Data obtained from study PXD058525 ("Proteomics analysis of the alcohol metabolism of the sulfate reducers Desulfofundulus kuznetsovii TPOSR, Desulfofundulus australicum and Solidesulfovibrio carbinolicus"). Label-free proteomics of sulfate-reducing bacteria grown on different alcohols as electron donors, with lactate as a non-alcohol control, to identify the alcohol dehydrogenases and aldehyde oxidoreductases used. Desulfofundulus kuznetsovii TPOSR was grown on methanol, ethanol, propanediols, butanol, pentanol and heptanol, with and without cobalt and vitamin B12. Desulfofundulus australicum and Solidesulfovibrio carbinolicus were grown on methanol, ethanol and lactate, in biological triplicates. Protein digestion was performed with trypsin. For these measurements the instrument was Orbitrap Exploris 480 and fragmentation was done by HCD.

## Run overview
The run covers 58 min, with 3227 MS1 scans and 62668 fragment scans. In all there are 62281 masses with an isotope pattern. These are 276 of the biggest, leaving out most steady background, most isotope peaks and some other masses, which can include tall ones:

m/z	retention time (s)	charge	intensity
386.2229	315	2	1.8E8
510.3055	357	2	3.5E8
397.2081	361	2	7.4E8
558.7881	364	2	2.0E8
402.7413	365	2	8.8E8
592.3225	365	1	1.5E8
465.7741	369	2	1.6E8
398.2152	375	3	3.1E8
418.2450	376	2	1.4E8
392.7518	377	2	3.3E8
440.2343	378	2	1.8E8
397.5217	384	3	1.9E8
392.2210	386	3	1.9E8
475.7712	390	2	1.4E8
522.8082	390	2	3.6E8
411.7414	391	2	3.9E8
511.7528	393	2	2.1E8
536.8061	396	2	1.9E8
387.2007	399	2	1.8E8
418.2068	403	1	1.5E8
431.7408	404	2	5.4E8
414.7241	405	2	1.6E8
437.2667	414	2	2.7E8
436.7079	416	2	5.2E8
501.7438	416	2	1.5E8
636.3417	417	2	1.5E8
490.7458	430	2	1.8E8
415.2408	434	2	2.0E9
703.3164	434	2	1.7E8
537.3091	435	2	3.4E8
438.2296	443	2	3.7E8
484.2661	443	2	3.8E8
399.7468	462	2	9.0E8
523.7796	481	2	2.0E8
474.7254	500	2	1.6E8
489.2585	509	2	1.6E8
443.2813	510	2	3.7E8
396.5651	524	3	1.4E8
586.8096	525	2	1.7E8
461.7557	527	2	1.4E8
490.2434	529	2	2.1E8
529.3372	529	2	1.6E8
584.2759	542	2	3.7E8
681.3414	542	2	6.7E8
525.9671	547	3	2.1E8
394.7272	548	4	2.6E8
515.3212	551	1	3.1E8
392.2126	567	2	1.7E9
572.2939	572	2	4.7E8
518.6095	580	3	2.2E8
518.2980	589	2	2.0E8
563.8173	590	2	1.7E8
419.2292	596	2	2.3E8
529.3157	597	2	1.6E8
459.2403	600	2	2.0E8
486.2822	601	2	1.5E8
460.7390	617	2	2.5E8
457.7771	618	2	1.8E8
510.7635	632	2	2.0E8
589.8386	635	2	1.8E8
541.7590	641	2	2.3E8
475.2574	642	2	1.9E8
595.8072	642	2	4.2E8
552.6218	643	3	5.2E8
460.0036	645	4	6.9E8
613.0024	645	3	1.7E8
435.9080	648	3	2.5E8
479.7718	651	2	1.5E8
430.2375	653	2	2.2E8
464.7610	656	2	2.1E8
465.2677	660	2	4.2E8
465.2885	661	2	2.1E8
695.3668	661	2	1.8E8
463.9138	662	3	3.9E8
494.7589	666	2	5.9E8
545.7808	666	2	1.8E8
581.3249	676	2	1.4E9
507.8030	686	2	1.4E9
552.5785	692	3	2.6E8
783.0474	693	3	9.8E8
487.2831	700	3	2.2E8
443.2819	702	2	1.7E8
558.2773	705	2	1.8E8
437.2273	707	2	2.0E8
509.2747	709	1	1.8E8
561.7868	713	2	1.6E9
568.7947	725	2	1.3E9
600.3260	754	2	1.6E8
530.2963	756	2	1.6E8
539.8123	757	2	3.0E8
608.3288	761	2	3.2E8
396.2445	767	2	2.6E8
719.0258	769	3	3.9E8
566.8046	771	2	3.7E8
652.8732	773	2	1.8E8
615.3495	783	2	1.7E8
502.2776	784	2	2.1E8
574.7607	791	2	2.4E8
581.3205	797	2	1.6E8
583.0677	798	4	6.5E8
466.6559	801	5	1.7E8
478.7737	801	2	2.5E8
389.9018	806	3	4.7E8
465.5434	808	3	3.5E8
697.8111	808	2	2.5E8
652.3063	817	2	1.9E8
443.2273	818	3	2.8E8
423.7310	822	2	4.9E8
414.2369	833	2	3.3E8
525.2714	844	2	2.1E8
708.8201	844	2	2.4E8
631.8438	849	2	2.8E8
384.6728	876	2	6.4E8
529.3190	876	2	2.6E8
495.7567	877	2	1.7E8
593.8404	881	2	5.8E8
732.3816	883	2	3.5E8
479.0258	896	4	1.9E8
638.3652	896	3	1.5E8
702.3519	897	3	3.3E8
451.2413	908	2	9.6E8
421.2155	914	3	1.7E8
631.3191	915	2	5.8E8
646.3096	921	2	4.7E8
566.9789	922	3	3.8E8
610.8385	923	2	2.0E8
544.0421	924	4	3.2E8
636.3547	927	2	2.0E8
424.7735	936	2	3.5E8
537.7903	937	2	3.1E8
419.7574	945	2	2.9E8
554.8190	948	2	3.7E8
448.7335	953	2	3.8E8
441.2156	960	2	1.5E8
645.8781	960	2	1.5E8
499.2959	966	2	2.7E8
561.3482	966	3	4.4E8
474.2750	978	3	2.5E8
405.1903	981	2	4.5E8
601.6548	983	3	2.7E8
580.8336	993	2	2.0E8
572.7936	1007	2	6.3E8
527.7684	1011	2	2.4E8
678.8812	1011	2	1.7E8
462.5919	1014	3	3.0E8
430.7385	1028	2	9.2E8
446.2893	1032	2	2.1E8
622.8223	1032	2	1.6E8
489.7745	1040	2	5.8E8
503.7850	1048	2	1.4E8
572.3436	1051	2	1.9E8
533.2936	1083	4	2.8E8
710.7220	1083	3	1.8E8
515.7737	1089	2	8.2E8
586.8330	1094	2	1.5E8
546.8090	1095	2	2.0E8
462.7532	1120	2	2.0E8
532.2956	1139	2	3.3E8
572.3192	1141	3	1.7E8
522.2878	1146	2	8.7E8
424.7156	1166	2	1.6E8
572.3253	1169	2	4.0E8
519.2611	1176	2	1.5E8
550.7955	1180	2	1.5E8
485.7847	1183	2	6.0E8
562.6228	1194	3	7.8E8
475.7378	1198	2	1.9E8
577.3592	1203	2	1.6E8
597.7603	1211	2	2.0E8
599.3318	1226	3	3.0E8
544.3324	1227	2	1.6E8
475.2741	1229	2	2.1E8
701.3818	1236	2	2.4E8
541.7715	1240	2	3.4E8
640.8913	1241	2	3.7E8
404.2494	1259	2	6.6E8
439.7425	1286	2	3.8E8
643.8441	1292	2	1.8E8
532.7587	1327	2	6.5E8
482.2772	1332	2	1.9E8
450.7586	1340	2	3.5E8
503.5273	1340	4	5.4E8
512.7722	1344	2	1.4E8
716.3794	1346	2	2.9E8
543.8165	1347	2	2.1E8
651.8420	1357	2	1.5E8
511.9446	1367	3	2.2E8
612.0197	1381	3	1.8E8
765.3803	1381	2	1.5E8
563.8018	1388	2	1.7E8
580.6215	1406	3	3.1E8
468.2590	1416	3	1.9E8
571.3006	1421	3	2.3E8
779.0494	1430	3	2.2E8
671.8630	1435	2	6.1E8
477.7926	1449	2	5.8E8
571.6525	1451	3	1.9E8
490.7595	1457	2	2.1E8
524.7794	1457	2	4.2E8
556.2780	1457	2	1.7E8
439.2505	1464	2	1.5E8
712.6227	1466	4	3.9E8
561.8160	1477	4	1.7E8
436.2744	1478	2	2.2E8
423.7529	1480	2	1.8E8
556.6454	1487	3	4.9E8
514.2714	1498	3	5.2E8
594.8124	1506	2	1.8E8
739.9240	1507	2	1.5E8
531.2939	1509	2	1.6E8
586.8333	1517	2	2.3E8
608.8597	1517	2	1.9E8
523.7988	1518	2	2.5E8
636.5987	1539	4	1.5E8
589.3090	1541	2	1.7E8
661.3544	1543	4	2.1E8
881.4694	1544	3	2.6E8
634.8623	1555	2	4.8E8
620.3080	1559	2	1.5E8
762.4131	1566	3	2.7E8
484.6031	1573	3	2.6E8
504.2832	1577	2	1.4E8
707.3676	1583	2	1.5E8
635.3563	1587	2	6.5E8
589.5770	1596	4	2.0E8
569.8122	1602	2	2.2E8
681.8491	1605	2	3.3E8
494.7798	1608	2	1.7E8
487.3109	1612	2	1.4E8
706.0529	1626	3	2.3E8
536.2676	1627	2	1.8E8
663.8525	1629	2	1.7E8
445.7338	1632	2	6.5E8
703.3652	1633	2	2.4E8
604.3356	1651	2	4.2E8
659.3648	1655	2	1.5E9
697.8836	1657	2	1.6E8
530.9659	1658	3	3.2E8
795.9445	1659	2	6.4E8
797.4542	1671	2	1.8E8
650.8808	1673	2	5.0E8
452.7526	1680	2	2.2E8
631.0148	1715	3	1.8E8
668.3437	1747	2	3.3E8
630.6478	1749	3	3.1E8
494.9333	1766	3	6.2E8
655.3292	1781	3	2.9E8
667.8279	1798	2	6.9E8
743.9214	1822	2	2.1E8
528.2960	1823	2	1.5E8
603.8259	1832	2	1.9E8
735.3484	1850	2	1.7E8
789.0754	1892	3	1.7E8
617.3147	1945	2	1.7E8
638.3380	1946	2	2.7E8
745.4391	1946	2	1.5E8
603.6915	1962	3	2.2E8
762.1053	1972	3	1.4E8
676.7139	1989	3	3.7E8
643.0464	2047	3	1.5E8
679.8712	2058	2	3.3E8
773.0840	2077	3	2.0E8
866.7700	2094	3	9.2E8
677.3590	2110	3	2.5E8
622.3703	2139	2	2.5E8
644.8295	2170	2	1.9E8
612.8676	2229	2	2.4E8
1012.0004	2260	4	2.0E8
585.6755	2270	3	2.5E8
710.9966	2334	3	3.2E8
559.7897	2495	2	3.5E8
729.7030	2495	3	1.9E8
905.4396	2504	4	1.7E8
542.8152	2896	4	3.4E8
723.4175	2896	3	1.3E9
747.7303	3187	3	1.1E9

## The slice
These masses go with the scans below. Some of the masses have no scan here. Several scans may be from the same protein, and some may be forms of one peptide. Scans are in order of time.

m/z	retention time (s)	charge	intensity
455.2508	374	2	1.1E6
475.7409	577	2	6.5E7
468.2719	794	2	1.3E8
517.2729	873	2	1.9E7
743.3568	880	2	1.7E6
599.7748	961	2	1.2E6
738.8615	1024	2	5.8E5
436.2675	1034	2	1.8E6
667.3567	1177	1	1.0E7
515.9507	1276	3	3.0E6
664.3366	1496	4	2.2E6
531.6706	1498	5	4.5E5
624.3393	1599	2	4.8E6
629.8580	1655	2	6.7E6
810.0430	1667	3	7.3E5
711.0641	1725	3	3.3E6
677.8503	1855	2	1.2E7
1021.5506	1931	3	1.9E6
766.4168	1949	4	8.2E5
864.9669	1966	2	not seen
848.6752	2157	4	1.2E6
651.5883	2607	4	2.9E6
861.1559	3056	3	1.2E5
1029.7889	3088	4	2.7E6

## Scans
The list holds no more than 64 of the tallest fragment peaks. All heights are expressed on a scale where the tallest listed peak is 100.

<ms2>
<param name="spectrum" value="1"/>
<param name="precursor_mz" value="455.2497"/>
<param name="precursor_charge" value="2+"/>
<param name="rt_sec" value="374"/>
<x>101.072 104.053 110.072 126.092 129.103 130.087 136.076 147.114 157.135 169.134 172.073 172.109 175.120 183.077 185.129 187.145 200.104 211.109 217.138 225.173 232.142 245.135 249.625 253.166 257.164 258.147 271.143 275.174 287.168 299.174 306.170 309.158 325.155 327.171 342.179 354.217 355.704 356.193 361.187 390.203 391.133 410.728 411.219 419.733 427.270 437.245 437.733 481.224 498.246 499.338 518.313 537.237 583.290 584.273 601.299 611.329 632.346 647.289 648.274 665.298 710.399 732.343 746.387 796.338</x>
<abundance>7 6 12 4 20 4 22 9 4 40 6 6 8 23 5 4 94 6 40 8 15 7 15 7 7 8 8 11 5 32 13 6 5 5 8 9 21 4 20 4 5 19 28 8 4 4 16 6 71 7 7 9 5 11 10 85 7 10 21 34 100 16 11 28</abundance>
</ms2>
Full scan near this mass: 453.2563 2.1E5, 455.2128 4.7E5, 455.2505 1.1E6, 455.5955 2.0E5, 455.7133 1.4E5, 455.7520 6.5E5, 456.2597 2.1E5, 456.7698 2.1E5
Interpretation: AQVLHEGR
Confidence in the match: very high, 99%
Protein: Transketolase (C3Y92_20370, A0A4P6I673, Solidesulfovibrio carbinolicus)
Peak labels: 710.399 y6, 200.104 b2, 611.329 y5, 498.246 y4, 299.174 b3, 411.219 y7-NH3^2+, 183.077 b2-NH3, 355.704 y6^2+, 361.187 y3, 410.728 y7-H2O^2+, 232.142 y2, 249.625 y4^2+, 306.170 y5^2+, 110.072 imm. H, 419.733 y7^2+, 175.120 y1, 101.072 imm. Q, 481.224 y4-NH3, 172.109 a2

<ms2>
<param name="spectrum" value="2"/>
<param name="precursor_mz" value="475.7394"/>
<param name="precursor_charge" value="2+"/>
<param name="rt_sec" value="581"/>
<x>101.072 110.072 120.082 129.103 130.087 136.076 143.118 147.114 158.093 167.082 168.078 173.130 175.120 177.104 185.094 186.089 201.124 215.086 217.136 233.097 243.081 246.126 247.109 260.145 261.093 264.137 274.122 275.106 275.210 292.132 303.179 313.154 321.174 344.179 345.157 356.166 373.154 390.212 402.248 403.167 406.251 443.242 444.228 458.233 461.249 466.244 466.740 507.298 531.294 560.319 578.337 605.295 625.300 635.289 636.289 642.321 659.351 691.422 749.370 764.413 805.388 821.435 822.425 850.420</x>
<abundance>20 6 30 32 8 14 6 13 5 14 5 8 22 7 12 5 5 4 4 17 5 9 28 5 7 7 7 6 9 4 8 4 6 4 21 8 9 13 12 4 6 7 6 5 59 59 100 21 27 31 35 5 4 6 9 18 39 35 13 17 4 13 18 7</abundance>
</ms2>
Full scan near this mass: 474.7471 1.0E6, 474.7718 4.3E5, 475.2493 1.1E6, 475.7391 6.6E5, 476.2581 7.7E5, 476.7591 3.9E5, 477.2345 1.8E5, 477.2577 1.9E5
Interpretation: QYQENLR
Confidence in the match: very high, 99%
Protein: Periplasmic chaperone PpiD (C3Y92_03140, A0A4P6HMG5, Solidesulfovibrio carbinolicus)
Peak labels: 466.740 parent-H2O^2+, 659.351 y5, 531.294 y4, 175.120 y1, 101.072 a1, 822.425 y6, 642.321 y5-NH3, 136.076 imm. Y, 402.248 y3, 264.137 a2, 274.122 b2-H2O, 321.174 y5-H2O^2+, 275.106 b2-NH3, 158.093 y1-NH3, 805.388 y6-NH3, 403.167 b3-NH3, 292.132 b2
Another precursor seems to contribute: EMLATMKK (2+), giving 147.114 y1, 261.093 b2, 275.210 y2, 406.251 y3, 507.298 y4, 578.337 y5, 691.422 y6

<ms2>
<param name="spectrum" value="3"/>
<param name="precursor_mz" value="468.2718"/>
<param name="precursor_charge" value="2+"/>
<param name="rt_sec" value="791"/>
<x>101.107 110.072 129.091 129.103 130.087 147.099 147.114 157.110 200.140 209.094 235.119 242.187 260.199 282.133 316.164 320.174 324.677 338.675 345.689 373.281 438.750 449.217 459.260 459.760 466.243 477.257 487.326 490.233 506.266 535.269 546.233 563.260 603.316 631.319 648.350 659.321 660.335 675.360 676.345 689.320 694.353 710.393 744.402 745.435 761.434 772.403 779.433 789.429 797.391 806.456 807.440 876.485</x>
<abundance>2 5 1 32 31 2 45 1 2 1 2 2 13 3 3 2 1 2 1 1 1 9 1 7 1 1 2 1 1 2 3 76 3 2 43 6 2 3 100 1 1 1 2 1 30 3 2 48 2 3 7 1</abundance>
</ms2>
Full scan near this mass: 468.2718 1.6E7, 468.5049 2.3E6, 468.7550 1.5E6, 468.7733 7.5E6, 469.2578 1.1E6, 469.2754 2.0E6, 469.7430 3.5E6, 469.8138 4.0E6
Interpretation: RYENLLK
Confidence in the match: very high, 99%
Protein: Periplasmic chaperone PpiD (C3Y92_03140, A0A4P6HMG5, Solidesulfovibrio carbinolicus)
Peak labels: 676.345 b5, 563.260 b4, 789.429 b6, 147.114 y1, 648.350 a5, 129.103 y1-H2O, 130.087 y1-NH3, 761.434 a6, 260.199 y2, 449.217 b3, 459.760 parent-NH3^2+, 659.321 b5-NH3, 772.403 b6-NH3, 282.133 b4^2+, 546.233 b4-NH3, 535.269 a4, 779.433 y6, 338.675 b5^2+, 320.174 b2, 242.187 y2-H2O, 487.326 y4, 101.107 imm. K, 373.281 y3

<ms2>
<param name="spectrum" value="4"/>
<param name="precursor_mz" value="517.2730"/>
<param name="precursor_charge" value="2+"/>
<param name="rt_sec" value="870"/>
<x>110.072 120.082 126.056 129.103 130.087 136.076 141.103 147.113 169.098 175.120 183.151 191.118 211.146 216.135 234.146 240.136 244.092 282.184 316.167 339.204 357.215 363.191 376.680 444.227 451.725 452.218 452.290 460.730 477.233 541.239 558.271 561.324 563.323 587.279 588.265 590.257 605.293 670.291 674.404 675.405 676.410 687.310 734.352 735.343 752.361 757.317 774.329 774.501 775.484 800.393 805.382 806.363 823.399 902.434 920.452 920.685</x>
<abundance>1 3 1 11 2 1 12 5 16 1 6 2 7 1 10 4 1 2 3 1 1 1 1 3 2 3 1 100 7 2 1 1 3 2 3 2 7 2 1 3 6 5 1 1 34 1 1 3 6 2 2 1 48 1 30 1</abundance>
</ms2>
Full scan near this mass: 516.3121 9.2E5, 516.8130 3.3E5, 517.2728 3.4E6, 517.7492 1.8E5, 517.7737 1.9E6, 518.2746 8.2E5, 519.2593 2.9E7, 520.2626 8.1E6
Interpretation: IPAFQNESK
Confidence in the match: very high, 99%
Protein: Periplasmic chaperone PpiD (C3Y92_03140, A0A4P6HMG5, Solidesulfovibrio carbinolicus)
Peak labels: 460.730 y8^2+, 823.399 y7, 752.361 y6, 920.452 y8, 169.098 internal-PA, 141.103 internal-PA-CO, 129.103 y1-H2O, 234.146 y2, 605.293 y5, 477.233 y4, 211.146 b2, 183.151 a2, 147.113 y1, 687.310 internal-PAFQNE, 444.227 internal-PAFQ, 120.082 imm. F, 452.218 y8-NH3^2+, 316.167 internal-PAF, 588.265 y5-NH3, 451.725 y8-H2O^2+, 130.087 y1-NH3, 282.184 b3, 587.279 y5-H2O, 800.393 b7, 805.382 y7-H2O, 216.135 y2-H2O, 558.271 internal-PAFQN, 363.191 y3, 902.434 y8-H2O, 734.352 y6-H2O, 244.092 internal-NE

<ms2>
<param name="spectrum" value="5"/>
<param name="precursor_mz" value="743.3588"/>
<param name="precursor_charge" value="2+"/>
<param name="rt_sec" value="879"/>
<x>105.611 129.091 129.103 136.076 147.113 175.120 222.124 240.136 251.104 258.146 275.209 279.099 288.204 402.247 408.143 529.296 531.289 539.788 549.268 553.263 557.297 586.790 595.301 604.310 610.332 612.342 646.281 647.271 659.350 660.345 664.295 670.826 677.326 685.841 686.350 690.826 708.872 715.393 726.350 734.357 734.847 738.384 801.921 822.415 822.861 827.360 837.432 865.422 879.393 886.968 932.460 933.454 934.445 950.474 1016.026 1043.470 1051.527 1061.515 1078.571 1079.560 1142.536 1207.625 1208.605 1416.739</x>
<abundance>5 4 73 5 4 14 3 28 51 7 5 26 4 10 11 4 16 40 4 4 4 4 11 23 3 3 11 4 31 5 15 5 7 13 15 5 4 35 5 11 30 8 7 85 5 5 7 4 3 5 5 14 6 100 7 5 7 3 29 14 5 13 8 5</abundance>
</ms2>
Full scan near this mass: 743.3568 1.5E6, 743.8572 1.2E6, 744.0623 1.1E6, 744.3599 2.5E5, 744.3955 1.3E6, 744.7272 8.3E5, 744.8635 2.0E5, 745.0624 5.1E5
Relative to scan 2, the neutral mass is about 535.24 Da heavier. Shared peaks include that scan's y1, y3, y4, y5 and y6. Shifted by that mass: scan 2's b2 to 827.360 (b6 here).
Interpretation: DYEKQYQENLR
Confidence in the match: very high, 99%
Protein: Periplasmic chaperone PpiD (C3Y92_03140, A0A4P6HMG5, Solidesulfovibrio carbinolicus)
Peak labels: 950.474 y7, 822.415 y6, 251.104 a2, 539.788 y8^2+, 659.350 y5, 734.847 parent-NH3^2+, 1078.571 y8, 240.136 internal-EK-H2O, 279.099 b2, 604.310 y9^2+, 531.289 y4, 664.295 b5, 933.454 y7-NH3, 175.120 y1, 1207.625 y9, 685.841 y10^2+, 408.143 b3, 734.357 parent-H2O^2+, 595.301 y9-H2O^2+, 646.281 b5-H2O, 402.247 y3, 258.146 internal-EK, 677.326 y10-NH3^2+, 932.460 y7-H2O, 827.360 b6, 136.076 imm. Y, 647.271 b5-NH3, 549.268 internal-YEKQ, 288.204 y2

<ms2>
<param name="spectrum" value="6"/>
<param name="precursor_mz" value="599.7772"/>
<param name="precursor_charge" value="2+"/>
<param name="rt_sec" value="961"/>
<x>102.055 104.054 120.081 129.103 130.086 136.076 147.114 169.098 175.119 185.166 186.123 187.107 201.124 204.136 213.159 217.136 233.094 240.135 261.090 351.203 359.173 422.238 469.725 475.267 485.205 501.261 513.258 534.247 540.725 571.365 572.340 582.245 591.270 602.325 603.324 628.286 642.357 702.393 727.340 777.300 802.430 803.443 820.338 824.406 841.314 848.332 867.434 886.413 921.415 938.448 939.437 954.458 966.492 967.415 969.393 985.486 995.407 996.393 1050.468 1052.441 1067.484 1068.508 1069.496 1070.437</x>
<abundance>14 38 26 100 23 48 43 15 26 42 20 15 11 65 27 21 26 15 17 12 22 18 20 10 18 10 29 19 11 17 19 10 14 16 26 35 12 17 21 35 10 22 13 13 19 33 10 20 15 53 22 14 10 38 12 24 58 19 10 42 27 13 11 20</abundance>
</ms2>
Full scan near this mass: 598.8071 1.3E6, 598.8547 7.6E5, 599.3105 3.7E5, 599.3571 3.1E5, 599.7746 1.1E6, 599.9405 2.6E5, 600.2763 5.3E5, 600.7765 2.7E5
Interpretation: MENMRDAFGK
Confidence in the match: very high, 99%
Protein: Transketolase (C3Y92_20370, A0A4P6I673, Solidesulfovibrio carbinolicus)
Peak labels: 129.103 y1-H2O, 204.136 y2, 995.407 b8, 938.448 y8, 147.114 y1, 1052.441 b9, 967.415 a8, 104.054 imm. M, 777.300 b6, 848.332 b7, 1067.484 y9, 233.094 a2, 120.081 imm. F, 130.086 y1-NH3, 469.725 y8^2+, 186.123 y2-H2O, 534.247 y9^2+, 422.238 y4, 261.090 b2, 921.415 y8-NH3, 187.107 y2-NH3, 102.055 imm. E, 820.338 a7, 824.406 y7, 351.203 y3, 1050.468 y9-NH3

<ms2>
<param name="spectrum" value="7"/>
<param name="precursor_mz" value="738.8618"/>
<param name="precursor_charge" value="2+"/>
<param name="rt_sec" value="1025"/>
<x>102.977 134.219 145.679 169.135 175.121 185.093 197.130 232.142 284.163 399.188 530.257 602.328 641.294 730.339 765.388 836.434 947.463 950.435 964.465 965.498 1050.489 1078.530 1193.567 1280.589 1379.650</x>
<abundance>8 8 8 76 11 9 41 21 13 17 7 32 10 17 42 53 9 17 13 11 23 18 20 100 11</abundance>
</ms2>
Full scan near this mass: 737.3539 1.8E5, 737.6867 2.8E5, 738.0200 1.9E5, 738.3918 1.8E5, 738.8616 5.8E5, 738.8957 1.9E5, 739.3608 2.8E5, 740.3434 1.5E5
Interpretation: unidentified

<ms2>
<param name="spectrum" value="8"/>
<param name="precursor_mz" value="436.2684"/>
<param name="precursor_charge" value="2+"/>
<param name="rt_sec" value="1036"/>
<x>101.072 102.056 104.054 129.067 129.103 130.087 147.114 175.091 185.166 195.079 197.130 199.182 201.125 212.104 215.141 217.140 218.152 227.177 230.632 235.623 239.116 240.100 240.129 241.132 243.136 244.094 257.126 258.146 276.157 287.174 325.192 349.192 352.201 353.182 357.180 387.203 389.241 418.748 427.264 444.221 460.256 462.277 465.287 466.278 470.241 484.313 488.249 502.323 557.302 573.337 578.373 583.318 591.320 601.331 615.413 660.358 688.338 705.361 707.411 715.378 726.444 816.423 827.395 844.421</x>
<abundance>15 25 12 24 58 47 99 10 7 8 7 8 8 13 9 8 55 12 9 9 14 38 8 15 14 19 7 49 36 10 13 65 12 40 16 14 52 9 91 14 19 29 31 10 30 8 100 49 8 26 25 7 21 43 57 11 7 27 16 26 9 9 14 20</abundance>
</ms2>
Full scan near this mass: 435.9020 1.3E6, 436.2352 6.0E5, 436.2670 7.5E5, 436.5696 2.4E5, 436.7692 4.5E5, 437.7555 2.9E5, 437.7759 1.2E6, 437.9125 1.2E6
Interpretation: QQLLLEK
Confidence in the match: high, 90%
Protein: Periplasmic chaperone PpiD (C3Y92_03140, A0A4P6HMG5, Solidesulfovibrio carbinolicus)
Peak labels: 147.114 y1, 427.264 parent-H2O^2+, 129.103 y1-H2O, 615.413 y5, 389.241 y3, 258.146 y2-H2O, 502.323 y4, 130.087 y1-NH3, 353.182 b3-NH3, 240.100 b2-NH3, 276.157 y2, 465.287 b4-H2O, 578.373 b5-H2O, 102.056 imm. E, 707.411 b6-H2O, 101.072 a1, 239.116 b2-H2O, 243.136 internal-LE, 352.201 b3-H2O, 227.177 internal-LL, 726.444 y6-NH3, 215.141 internal-LE-CO, 484.313 y4-H2O, 199.182 internal-LL-CO, 257.126 b2
Another precursor seems to contribute: TRETLNEIMAK (3+), giving 218.152 y2, 349.192 y3, 387.203 b3, 462.277 y4, 488.249 b4, 591.320 y5, 601.331 b5, 705.361 y6, 715.378 b6, 844.421 b7

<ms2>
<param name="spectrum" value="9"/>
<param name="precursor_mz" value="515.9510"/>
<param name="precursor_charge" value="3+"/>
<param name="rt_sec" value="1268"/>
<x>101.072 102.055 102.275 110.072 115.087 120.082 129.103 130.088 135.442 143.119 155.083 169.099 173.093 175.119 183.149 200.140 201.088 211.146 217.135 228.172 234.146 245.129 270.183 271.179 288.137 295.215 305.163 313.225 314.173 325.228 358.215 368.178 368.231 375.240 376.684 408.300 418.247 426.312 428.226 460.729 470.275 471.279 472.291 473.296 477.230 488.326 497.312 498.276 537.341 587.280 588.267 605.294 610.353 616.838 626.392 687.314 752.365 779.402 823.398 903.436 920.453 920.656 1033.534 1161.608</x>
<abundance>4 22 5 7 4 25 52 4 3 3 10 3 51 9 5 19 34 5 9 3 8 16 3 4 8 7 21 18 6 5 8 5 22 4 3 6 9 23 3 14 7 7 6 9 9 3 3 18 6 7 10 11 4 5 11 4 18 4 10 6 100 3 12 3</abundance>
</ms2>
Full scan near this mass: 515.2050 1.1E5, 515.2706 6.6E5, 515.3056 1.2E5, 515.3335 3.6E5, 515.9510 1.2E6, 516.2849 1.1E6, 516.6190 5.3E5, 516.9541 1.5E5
Against scan 4, the neutral mass is about 512.30 Da heavier. Shared peaks include that scan's y2, y4, y5, y6, y7, y8 and y8^2+.
Interpretation: AEIAKIPAFQNESK
Confidence in the match: very high, 99%
Protein: Periplasmic chaperone PpiD (C3Y92_03140, A0A4P6HMG5, Solidesulfovibrio carbinolicus)
Peak labels: 920.453 y8, 129.103 y1-H2O, 173.093 a2, 201.088 b2, 120.082 imm. F, 426.312 internal-IAKI, 102.055 imm. E, 200.140 internal-AK, 313.225 internal-IAK, 752.365 y6, 460.729 y8^2+, 1033.534 y9, 605.294 y5, 626.392 b6, 823.398 y7, 588.267 y5-NH3, 477.230 y4, 234.146 y2, 587.280 y5-H2O, 471.279 b9^2+, 903.436 y8-NH3, 314.173 b3, 183.149 internal-IP-CO, 211.146 internal-IP, 616.838 y11^2+, 130.088 y1-NH3, 101.072 imm. Q, 687.314 internal-PAFQNE, 376.684 y6^2+, 169.099 internal-PA

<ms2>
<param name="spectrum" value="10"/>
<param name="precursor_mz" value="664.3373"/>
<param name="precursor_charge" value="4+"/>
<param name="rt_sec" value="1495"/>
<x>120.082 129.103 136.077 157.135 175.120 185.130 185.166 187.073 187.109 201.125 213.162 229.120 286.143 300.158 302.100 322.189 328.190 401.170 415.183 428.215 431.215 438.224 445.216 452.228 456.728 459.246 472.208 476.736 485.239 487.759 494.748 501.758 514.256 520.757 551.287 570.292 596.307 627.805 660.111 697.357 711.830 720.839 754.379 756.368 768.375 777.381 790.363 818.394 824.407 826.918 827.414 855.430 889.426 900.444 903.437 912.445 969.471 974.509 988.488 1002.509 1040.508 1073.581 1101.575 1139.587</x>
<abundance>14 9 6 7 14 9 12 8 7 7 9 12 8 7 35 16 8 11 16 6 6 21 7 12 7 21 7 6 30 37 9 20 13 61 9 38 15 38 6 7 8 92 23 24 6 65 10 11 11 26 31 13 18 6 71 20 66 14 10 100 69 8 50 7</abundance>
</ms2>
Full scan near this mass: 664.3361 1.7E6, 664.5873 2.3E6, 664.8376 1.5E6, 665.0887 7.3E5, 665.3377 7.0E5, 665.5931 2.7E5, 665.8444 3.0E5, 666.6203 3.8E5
Interpretation: LAGQRDDFVVLDADVAGGTGTHHFR
Confidence in the match: very high, 99%
Protein: Transketolase (C3Y92_20370, A0A4P6I673, Solidesulfovibrio carbinolicus)
Peak labels: 1002.509 b9, 720.839 y14^2+, 903.437 b8, 1040.508 y10, 969.471 y9, 777.381 y15^2+, 520.757 y10^2+, 1101.575 b10, 570.292 y11^2+, 627.805 y12^2+, 302.100 internal-DAD, 827.414 b24^3+, 485.239 y9^2+, 826.918 y16^2+, 756.368 b7, 754.379 y6, 459.246 y3, 912.445 y8, 501.758 b9^2+, 415.183 internal-LDAD, 322.189 y2, 596.307 y4, 175.120 y1, 120.082 imm. F, 974.509 a9, 855.430 y7, 185.166 internal-VL-CO, 229.120 internal-LD, 401.170 internal-DADV, 551.287 b10^2+, 185.130 b2, 213.162 internal-VL, 286.143 internal-ADV, 187.073 internal-DA, 711.830 y14-H2O^2+, 1073.581 a10, 328.190 internal-VLD, 456.728 y8^2+, 157.135 a2, 300.158 internal-LDA, 697.357 y5, 1139.587 y11, 201.125 internal-LD-CO, 428.215 y7^2+, 768.375 y15-H2O^2+

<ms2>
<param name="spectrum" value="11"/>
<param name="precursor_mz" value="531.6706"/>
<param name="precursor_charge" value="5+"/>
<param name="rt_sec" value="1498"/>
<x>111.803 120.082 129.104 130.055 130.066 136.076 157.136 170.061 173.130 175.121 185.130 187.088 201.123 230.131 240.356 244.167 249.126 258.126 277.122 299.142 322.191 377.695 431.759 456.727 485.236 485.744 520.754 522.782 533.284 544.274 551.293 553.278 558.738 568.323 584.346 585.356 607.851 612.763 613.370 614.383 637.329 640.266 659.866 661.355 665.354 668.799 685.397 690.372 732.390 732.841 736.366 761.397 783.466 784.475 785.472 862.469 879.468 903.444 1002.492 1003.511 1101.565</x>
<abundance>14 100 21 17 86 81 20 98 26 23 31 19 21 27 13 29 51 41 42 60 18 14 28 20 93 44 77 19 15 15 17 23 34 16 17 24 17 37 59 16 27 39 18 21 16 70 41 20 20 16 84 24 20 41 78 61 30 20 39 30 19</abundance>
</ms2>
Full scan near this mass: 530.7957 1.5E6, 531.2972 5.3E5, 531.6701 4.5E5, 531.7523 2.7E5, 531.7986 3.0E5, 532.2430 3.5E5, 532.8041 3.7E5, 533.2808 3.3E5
The same neutral mass as scan 10, in a different charge state and at about the same time. Recurring here: scan 10's b9, b10, b10^2+, y1, y2, y8^2+, y9^2+ and y10^2+.
Interpretation: LAGQRDDFVVLDADVAGGTGTHHFR
Confidence in the match: very high, 99%
Protein: Transketolase (C3Y92_20370, A0A4P6I673, Solidesulfovibrio carbinolicus)
Peak labels: 120.082 imm. F, 485.236 y9^2+, 736.366 y6-H2O, 520.754 y10^2+, 1002.492 b9, 185.130 b2, 230.131 y3^2+, 175.121 y1, 157.136 a2, 456.727 y8^2+, 903.444 b8, 1101.565 b10, 322.191 y2, 551.293 b10^2+, 665.354 b12^2+, 377.695 y6^2+

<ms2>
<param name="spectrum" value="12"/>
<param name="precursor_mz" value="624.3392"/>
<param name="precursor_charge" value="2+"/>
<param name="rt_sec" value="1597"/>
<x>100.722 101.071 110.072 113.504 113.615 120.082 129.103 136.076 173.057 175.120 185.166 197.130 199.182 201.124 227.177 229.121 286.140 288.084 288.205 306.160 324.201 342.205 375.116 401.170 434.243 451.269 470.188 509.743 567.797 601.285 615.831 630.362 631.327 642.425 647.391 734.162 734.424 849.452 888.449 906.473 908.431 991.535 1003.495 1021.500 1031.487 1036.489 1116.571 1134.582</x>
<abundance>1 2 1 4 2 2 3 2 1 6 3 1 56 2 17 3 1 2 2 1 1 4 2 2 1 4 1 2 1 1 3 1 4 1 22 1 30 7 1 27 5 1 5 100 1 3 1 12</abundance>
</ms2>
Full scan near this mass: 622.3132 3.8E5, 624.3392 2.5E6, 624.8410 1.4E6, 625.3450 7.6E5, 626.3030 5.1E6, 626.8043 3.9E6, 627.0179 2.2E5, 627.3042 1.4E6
Interpretation: LLDGDSPVYLR
Confidence in the match: very high, 99%
Protein: Transketolase (C3Y92_20370, A0A4P6I673, Solidesulfovibrio carbinolicus)
Peak labels: 1021.500 y9, 199.182 a2, 734.424 y6, 906.473 y8, 647.391 y5, 227.177 b2, 1134.582 y10, 849.452 y7, 175.120 y1, 1003.495 y9-H2O, 451.269 y3, 342.205 b3, 229.121 internal-LD, 615.831 parent-NH3^2+, 288.084 internal-DGD, 136.076 imm. Y, 288.205 y2, 401.170 internal-LDGD, 375.116 internal-DGDS, 201.124 internal-LD-CO, 1116.571 y10-H2O, 567.797 y10^2+, 286.140 internal-LDG, 434.243 y3-NH3, 197.130 internal-PV, 601.285 b6, 324.201 y5^2+, 173.057 internal-DG, 630.362 y5-NH3

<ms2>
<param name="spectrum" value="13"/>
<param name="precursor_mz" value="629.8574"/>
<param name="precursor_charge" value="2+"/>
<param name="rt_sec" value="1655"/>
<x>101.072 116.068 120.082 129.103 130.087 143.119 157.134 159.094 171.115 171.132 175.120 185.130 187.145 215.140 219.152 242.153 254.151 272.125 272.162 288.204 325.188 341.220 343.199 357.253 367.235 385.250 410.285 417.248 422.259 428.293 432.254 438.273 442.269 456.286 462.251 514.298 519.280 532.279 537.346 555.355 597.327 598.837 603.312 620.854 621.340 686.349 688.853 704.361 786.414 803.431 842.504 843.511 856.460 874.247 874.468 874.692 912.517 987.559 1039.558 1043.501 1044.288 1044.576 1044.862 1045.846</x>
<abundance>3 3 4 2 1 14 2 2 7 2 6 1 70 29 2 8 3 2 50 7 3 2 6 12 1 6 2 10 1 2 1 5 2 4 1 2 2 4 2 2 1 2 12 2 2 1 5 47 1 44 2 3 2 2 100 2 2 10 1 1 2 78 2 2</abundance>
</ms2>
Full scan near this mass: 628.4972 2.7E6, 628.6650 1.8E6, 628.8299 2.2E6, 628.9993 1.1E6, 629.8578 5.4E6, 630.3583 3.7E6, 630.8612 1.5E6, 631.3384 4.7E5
Interpretation: TLGIAVTADELR
Confidence in the match: very high, 99%
Protein: Periplasmic chaperone PpiD (C3Y92_03140, A0A4P6HMG5, Solidesulfovibrio carbinolicus)
Peak labels: 874.468 y8, 1044.576 y10, 187.145 a2, 272.162 b3, 704.361 y6, 803.431 y7, 215.140 b2, 143.119 internal-LG-CO, 603.312 y5, 357.253 a4, 987.559 y9, 417.248 y3, 242.153 internal-GIA, 171.115 internal-LG, 288.204 y2, 175.120 y1, 343.199 internal-AVTA, 385.250 b4, 438.273 b5-H2O, 532.279 y4, 456.286 b5, 254.151 b3-H2O, 341.220 internal-GIAV, 620.854 parent-H2O^2+, 428.293 a5, 621.340 parent-NH3^2+, 537.346 b6-H2O, 157.134 internal-IA-CO, 555.355 b6, 856.460 y8-H2O, 686.349 y6-H2O, 786.414 y7-NH3, 367.235 b4-H2O, 185.130 internal-IA

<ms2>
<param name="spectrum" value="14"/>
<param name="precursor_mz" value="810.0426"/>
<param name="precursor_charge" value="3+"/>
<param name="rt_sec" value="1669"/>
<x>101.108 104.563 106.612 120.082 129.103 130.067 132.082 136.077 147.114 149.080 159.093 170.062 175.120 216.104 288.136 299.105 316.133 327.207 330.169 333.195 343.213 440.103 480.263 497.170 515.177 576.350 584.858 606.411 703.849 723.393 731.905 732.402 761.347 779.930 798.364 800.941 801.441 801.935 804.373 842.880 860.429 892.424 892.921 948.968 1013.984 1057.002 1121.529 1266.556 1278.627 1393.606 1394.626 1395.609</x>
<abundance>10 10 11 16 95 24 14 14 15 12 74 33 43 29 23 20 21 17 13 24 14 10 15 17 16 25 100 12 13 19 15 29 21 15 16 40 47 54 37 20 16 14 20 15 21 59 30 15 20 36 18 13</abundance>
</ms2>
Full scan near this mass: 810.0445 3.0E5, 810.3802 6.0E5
Interpretation: not identified

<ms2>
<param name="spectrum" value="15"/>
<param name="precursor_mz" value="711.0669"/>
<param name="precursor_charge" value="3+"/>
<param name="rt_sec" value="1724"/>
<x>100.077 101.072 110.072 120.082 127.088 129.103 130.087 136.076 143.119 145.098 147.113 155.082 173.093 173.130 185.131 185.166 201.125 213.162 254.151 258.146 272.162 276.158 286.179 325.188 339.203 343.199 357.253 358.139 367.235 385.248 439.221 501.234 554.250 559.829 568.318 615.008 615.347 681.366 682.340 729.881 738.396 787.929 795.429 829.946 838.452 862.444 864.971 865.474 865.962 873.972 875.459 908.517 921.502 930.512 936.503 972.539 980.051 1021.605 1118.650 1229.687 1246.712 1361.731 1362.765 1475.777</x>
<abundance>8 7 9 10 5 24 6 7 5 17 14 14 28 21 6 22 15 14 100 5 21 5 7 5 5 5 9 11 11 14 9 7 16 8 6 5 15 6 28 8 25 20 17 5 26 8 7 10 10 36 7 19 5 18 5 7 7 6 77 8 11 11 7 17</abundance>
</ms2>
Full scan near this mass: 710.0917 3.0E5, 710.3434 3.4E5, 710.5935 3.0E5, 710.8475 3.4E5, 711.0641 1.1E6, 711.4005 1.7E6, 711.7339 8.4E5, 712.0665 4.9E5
Interpretation: ATVLATVNDQPILIKDYEK
Confidence in the match: very high, 99%
Protein: Periplasmic chaperone PpiD (C3Y92_03140, A0A4P6HMG5, Solidesulfovibrio carbinolicus)
Peak labels: 254.151 b3-H2O, 1118.650 y9, 873.972 y15^2+, 173.093 b2, 682.340 y5, 838.452 y14^2+, 738.396 y12^2+, 129.103 y1-H2O, 185.166 internal-VL-CO, 173.130 internal-TV-CO, 272.162 b3, 787.929 y13^2+, 908.517 y7, 930.512 y16^2+, 795.429 y6, 145.098 a2, 1475.777 y12, 554.250 y4, 201.125 internal-TV, 615.347 y10-NH3^2+, 155.082 b2-H2O, 385.248 b4, 213.162 internal-VL, 147.113 y1, 1361.731 y11, 367.235 b4-H2O, 1246.712 y10, 358.139 internal-NDQ, 865.474 y15-H2O^2+ 13C, 439.221 y3, 357.253 a4, 729.881 y12-NH3^2+, 559.829 y9^2+, 1229.687 y10-NH3, 864.971 y15-H2O^2+, 286.179 internal-LAT, 136.076 imm. Y, 101.072 imm. Q, 980.051 y17^2+, 681.366 y11^2+, 130.087 y1-NH3, 1021.605 y8, 185.131 internal-LA, 921.502 y16-H2O^2+, 258.146 y2-H2O, 339.203 internal-QPI, 276.158 y2, 829.946 y14-NH3^2+

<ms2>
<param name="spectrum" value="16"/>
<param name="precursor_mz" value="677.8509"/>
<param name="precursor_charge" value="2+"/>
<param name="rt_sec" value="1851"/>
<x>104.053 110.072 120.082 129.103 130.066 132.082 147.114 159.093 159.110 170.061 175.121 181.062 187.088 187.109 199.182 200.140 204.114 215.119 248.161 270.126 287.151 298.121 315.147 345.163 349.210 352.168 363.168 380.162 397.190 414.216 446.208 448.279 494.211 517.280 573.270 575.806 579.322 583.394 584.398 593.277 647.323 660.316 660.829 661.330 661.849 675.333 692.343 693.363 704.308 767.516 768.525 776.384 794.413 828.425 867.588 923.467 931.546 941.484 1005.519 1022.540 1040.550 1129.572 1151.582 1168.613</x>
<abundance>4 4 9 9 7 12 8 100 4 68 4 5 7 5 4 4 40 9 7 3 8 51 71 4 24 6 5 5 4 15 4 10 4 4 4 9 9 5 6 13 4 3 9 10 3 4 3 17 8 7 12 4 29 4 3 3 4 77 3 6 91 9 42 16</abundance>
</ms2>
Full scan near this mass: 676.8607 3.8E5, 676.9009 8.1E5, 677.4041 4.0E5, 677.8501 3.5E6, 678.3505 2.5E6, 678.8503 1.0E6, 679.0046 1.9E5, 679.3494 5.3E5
Interpretation: WQVFTNMVTTK
Confidence in the match: very high, 99%
Protein: Periplasmic chaperone PpiD (C3Y92_03140, A0A4P6HMG5, Solidesulfovibrio carbinolicus)
Peak labels: 159.093 imm. W, 1040.550 y9, 941.484 y8, 315.147 b2, 298.121 b2-NH3, 1151.582 y10-NH3, 794.413 y7, 349.210 y3, 693.363 y6, 1168.613 y10, 414.216 b3, 448.279 y4, 575.806 y10-H2O^2+, 129.103 y1-H2O, 120.082 imm. F, 579.322 y5, 147.114 y1, 287.151 a2, 248.161 y2, 1022.540 y9-H2O, 363.168 internal-FTN, 446.208 internal-TNMV, 776.384 b6, 397.190 b3-NH3, 104.053 imm. M, 494.211 internal-FTNM, 345.163 internal-NMV, 923.467 y8-H2O

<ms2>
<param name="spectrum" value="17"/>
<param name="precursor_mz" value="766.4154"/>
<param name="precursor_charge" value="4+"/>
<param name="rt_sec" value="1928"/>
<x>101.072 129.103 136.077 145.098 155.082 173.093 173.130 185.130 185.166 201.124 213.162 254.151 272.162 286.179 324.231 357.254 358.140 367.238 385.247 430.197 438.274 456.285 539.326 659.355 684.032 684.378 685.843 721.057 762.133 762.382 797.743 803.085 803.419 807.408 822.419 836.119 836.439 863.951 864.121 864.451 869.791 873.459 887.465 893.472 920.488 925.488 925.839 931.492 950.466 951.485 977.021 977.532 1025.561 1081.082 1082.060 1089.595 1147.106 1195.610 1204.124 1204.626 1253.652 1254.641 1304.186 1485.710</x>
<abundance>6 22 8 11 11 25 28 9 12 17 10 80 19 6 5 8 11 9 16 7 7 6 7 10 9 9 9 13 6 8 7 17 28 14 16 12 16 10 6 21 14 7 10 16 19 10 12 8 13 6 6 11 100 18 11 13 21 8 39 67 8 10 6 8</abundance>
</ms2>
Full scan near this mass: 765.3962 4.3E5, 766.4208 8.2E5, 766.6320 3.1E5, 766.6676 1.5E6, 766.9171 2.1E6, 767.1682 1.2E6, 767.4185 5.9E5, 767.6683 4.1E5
Compared with scan 15, the neutral mass is about 931.45 Da heavier. Shared peaks include scan 15's b2, b3 and b4. Shifted by that mass, divided by the ion's charge: scan 15's y4 to 1485.710 (y11 here), y9^2+ to 1025.561 (y16^2+ here), y11^2+ to 1147.106 (y18^2+ here), y12^2+ to 1204.124 (y19^2+ here), y13^2+ to 1253.652 (y20^2+ here).
Interpretation: ATVLATVNDQPILIKDYEKQYQENLR
Confidence in the match: very high, 99%
Protein: Periplasmic chaperone PpiD (C3Y92_03140, A0A4P6HMG5, Solidesulfovibrio carbinolicus)
Peak labels: 1025.561 y16^2+, 254.151 b3-H2O, 1204.626 y19^2+ 13C, 1204.124 y19^2+, 803.419 y19^3+ 13C, 173.130 internal-TV-CO, 173.093 b2, 1147.106 y18^2+, 920.488 y14^2+, 272.162 b3, 1081.082 y17-NH3^2+, 201.124 internal-TV, 803.085 y19^3+, 385.247 b4, 822.419 y6, 893.472 y22^3+, 869.791 y21^3+, 807.408 y12^2+, 950.466 y7, 1089.595 y17^2+, 836.119 y20^3+, 185.166 internal-VL-CO, 145.098 a2, 358.140 internal-NDQ, 155.082 b2-H2O, 863.951 y13^2+, 213.162 internal-VL, 659.355 y5, 367.238 b4-H2O, 185.130 internal-LA, 685.843 y10^2+, 1253.652 y20^2+, 1485.710 y11, 357.254 a4, 1195.610 y19-NH3^2+, 136.077 imm. Y, 430.197 internal-TVND, 438.274 b5-H2O, 539.326 b6-H2O, 1304.186 y21^2+, 286.179 internal-LAT, 101.072 imm. Q, 456.285 b5, 977.021 y15^2+, 324.231 internal-PIL

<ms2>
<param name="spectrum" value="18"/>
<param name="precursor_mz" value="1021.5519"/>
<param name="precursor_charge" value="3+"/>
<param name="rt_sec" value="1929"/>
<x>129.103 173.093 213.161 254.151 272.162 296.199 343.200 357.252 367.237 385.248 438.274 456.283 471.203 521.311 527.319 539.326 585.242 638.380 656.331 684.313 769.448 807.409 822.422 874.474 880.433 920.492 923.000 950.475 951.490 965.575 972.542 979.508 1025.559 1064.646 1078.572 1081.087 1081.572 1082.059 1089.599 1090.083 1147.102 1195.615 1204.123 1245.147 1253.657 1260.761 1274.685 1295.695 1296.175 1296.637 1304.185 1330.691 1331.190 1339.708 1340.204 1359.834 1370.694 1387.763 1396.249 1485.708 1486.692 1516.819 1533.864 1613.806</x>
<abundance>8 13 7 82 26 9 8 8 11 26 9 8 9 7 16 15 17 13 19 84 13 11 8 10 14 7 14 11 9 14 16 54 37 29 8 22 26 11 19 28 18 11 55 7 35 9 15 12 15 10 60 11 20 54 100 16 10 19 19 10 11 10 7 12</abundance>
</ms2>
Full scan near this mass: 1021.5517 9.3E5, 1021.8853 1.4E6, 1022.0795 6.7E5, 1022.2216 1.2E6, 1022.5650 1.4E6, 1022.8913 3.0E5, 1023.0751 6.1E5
The same neutral mass as scan 17, in a different charge state and at about the same time. The peaks in common include that scan's y12^2+, y14^2+, y16^2+, y17^2+, y18^2+, y19^2+, y20^2+ and y21^2+.
Interpretation: ATVLATVNDQPILIKDYEKQYQENLR
Confidence in the match: very high, 99%
Protein: Periplasmic chaperone PpiD (C3Y92_03140, A0A4P6HMG5, Solidesulfovibrio carbinolicus)
Peak labels: 1340.204 y22^2+ 13C, 254.151 b3-H2O, 1304.185 y21^2+, 1204.123 y19^2+, 1339.708 y22^2+, 1025.559 y16^2+, 1253.657 y20^2+, 272.162 b3, 385.248 b4, 1081.087 y17-NH3^2+, 1331.190 b23^2+, 1089.599 y17^2+, 1396.249 y23^2+, 1147.102 y18^2+, 539.326 b6-H2O, 173.093 b2, 1613.806 y12, 807.409 y12^2+, 1195.615 y19-NH3^2+, 1330.691 y22-H2O^2+, 950.475 y7, 367.237 b4-H2O, 1370.694 y10, 1485.708 y11, 438.274 b5-H2O, 456.283 b5, 822.422 y6, 357.252 a4, 1078.572 y8, 920.492 y14^2+, 213.161 internal-VL, 1245.147 y20-NH3^2+

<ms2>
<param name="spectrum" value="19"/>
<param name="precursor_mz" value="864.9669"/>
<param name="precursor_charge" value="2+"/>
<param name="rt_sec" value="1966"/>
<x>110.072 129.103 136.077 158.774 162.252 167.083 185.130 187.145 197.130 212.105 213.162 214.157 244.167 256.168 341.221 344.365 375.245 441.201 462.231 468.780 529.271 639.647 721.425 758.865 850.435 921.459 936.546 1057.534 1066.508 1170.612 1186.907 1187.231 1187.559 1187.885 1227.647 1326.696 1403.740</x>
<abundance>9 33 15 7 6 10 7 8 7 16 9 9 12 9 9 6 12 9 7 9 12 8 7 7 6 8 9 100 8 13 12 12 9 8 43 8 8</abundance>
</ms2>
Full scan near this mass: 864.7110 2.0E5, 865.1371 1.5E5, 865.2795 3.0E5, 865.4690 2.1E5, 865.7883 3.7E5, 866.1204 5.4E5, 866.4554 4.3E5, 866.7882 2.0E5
Interpretation: LAAFVGLPAQVAESEAR
Confidence in the match: high, 90%
Protein: Periplasmic chaperone PpiD (C3Y92_03140, A0A4P6HMG5, Solidesulfovibrio carbinolicus)
Peak labels: 1057.534 y10, 1227.647 y12, 1170.612 y11, 529.271 y10^2+, 256.168 b3, 1326.696 y13, 185.130 b2, 462.231 y4

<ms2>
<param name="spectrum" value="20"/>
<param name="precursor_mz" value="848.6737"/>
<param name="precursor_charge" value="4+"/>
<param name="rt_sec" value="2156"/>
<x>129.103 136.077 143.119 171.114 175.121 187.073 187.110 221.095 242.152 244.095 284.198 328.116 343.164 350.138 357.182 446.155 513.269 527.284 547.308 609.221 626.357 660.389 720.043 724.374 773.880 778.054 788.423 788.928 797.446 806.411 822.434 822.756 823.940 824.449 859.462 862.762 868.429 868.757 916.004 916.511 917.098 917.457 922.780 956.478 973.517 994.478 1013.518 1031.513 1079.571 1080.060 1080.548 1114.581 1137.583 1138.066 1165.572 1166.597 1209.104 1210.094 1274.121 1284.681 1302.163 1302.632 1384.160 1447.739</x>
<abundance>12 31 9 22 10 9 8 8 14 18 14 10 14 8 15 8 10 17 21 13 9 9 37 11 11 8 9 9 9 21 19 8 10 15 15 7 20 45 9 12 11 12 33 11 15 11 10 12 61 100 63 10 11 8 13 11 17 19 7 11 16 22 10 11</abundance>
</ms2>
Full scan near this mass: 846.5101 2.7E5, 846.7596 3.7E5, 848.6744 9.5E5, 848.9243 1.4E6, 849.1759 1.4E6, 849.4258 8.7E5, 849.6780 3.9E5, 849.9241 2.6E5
Interpretation: VAIQDVYGESGDPDDLAAKYGLTTDHIMAAVR
Confidence in the match: very high, 99%
Protein: Transketolase (C3Y92_20370, A0A4P6I673, Solidesulfovibrio carbinolicus)
Peak labels: 1079.571 y20^2+, 868.757 y25^3+ 13C, 720.043 y20^3+, 922.780 y26^3+, 136.077 imm. Y, 171.114 b2, 806.411 y23^3+, 547.308 y5, 868.429 y25^3+, 244.095 internal-QD, 1209.104 y23^2+, 527.284 b5, 859.462 y16^2+, 357.182 internal-IQD, 973.517 y18^2+, 824.449 y15^2+ 13C, 284.198 b3, 242.152 internal-IQ, 343.164 internal-QDV, 1165.572 y22^2+, 916.511 y17^2+ 13C, 1447.739 y13, 1284.681 y12, 724.374 y13^2+, 1114.581 y10, 175.121 y1, 328.116 internal-DPD, 1013.518 y9, 823.940 y15^2+, 788.928 y14^2+ 13C, 626.357 b6, 916.004 y17^2+, 143.119 a2, 187.073 internal-GE, 788.423 y14^2+, 797.446 y7, 660.389 y6, 350.138 internal-YGE, 221.095 internal-YG

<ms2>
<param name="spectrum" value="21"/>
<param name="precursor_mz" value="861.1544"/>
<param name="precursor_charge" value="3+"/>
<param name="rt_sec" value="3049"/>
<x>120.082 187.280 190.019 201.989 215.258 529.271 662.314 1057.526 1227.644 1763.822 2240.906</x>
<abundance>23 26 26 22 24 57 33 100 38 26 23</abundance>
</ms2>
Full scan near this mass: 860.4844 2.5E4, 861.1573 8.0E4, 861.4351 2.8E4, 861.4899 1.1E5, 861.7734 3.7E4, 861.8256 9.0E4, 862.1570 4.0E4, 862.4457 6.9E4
Relative to scan 19, this peptide measures about 852.52 Da heavier. Shared peaks include that scan's y10, y10^2+ and y12.
Interpretation: QQLLLEKLAAFVGLPAQVAESEAR
Confidence in the match: low, 60%
Protein: Periplasmic chaperone PpiD (C3Y92_03140, A0A4P6HMG5, Solidesulfovibrio carbinolicus), if the peptide is right
Peak labels: 1057.526 y10, 529.271 y10^2+, 1227.644 y12, 662.314 y6, 120.082 imm. F

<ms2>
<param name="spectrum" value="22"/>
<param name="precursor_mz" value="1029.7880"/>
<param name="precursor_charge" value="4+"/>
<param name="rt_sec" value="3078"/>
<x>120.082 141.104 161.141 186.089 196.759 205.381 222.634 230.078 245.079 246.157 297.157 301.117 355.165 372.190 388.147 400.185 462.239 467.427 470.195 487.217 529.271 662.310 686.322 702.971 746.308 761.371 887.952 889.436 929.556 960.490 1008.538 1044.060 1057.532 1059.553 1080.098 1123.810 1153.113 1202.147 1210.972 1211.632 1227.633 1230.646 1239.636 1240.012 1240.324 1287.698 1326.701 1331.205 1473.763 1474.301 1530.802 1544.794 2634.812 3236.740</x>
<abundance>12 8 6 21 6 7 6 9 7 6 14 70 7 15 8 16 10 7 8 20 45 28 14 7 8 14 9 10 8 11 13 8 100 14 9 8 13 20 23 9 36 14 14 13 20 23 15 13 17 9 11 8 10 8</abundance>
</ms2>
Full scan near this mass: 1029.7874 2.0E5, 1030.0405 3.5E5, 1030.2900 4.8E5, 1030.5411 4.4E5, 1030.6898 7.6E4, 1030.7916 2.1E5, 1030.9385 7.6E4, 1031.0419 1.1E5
Relative to scan 19, this peptide measures about 2387.20 Da heavier. Recurring here: scan 19's y4, y10, y10^2+, y12 and y13.
Interpretation: ANDVSPGEFEADFRQQLLLEKLAAFVGLPAQVAESEAR
Confidence in the match: high, 90%
Protein: Periplasmic chaperone PpiD (C3Y92_03140, A0A4P6HMG5, Solidesulfovibrio carbinolicus)
Peak labels: 1057.532 y10, 301.117 b3, 529.271 y10^2+, 1227.633 y12, 662.310 y6, 186.089 b2, 487.217 b5, 1473.763 y14, 400.185 b4, 372.190 y7-H2O^2+, 1326.701 y13, 761.371 y7, 1239.636 y34^3+, 297.157 internal-PAQ, 120.082 imm. F, 960.490 y9, 889.436 y8, 462.239 y4, 230.078 internal-ND, 1544.794 y15, 470.195 b5-NH3, 246.157 y2

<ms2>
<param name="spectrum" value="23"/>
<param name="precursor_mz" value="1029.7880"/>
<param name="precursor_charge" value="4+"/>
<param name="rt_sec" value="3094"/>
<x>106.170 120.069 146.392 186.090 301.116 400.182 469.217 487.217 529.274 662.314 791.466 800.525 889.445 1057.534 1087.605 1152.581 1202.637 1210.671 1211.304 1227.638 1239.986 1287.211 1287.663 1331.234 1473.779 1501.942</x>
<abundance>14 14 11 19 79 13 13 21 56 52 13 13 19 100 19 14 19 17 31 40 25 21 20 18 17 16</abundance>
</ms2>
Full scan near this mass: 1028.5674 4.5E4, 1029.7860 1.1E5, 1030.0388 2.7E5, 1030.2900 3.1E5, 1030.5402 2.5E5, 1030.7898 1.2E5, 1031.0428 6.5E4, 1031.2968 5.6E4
Same precursor as scan 22 and at about the same time. The peaks in common include that scan's b4, b5, y6, y8, y10, y10^2+, y12 and y14.
Interpretation: ANDVSPGEFEADFRQQLLLEKLAAFVGLPAQVAESEAR
Confidence in the match: low, 60%
Protein: Periplasmic chaperone PpiD (C3Y92_03140, A0A4P6HMG5, Solidesulfovibrio carbinolicus), if the peptide is right
Peak labels: 1057.534 y10, 301.116 b3, 529.274 y10^2+, 662.314 y6, 1227.638 y12, 487.217 b5, 889.445 y8, 186.090 b2, 1473.779 y14, 400.182 b4

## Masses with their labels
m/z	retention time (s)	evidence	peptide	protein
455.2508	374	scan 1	AQVLHEGR	Transketolase (A0A4P6I673)
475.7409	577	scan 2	QYQENLR	Periplasmic chaperone PpiD (A0A4P6HMG5)
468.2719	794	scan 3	RYENLLK	Periplasmic chaperone PpiD (A0A4P6HMG5)
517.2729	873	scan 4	IPAFQNESK	Periplasmic chaperone PpiD (A0A4P6HMG5)
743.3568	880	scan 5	DYEKQYQENLR	Periplasmic chaperone PpiD (A0A4P6HMG5)
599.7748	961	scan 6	MENMRDAFGK	Transketolase (A0A4P6I673)
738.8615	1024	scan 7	unknown	-
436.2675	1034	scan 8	QQLLLEK	Periplasmic chaperone PpiD (A0A4P6HMG5)
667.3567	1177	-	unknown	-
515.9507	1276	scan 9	AEIAKIPAFQNESK	Periplasmic chaperone PpiD (A0A4P6HMG5)
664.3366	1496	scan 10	LAGQRDDFVVLDADVAGGTGTHHFR	Transketolase (A0A4P6I673)
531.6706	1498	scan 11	LAGQRDDFVVLDADVAGGTGTHHFR	Transketolase (A0A4P6I673)
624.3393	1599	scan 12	LLDGDSPVYLR	Transketolase (A0A4P6I673)
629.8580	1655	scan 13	TLGIAVTADELR	Periplasmic chaperone PpiD (A0A4P6HMG5)
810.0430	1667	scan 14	unknown	-
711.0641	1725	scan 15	ATVLATVNDQPILIKDYEK	Periplasmic chaperone PpiD (A0A4P6HMG5)
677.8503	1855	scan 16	WQVFTNMVTTK	Periplasmic chaperone PpiD (A0A4P6HMG5)
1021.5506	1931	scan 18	ATVLATVNDQPILIKDYEKQYQENLR	Periplasmic chaperone PpiD (A0A4P6HMG5)
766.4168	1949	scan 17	ATVLATVNDQPILIKDYEKQYQENLR	Periplasmic chaperone PpiD (A0A4P6HMG5)
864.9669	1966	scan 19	LAAFVGLPAQVAESEAR	Periplasmic chaperone PpiD (A0A4P6HMG5)
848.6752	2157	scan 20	VAIQDVYGESGDPDDLAAKYGLTTDHIMAAVR	Transketolase (A0A4P6I673)
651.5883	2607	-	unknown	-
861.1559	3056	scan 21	QQLLLEKLAAFVGLPAQVAESEAR (uncertain)	Periplasmic chaperone PpiD (A0A4P6HMG5), if the peptide is right
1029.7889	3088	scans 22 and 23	ANDVSPGEFEADFRQQLLLEKLAAFVGLPAQVAESEAR	Periplasmic chaperone PpiD (A0A4P6HMG5)

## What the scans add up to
- Scans 1, 6, 10, 11, 12 and 20: 5 peptides of Transketolase (C3Y92_20370, A0A4P6I673, Solidesulfovibrio carbinolicus). These scans cover residues 1-10, 15-39, 149-159, 180-187 and 272-303 of its 310 residues.
- Scans 2, 3, 4, 5, 8, 9, 13, 15, 16, 17, 18, 19 and 22: 12 peptides of Periplasmic chaperone PpiD (C3Y92_03140, A0A4P6HMG5, Solidesulfovibrio carbinolicus). These scans cover residues 38-63, 84-94, 102-127 and 133-177 of its 650 residues. Scans 21 and 23 may belong here too.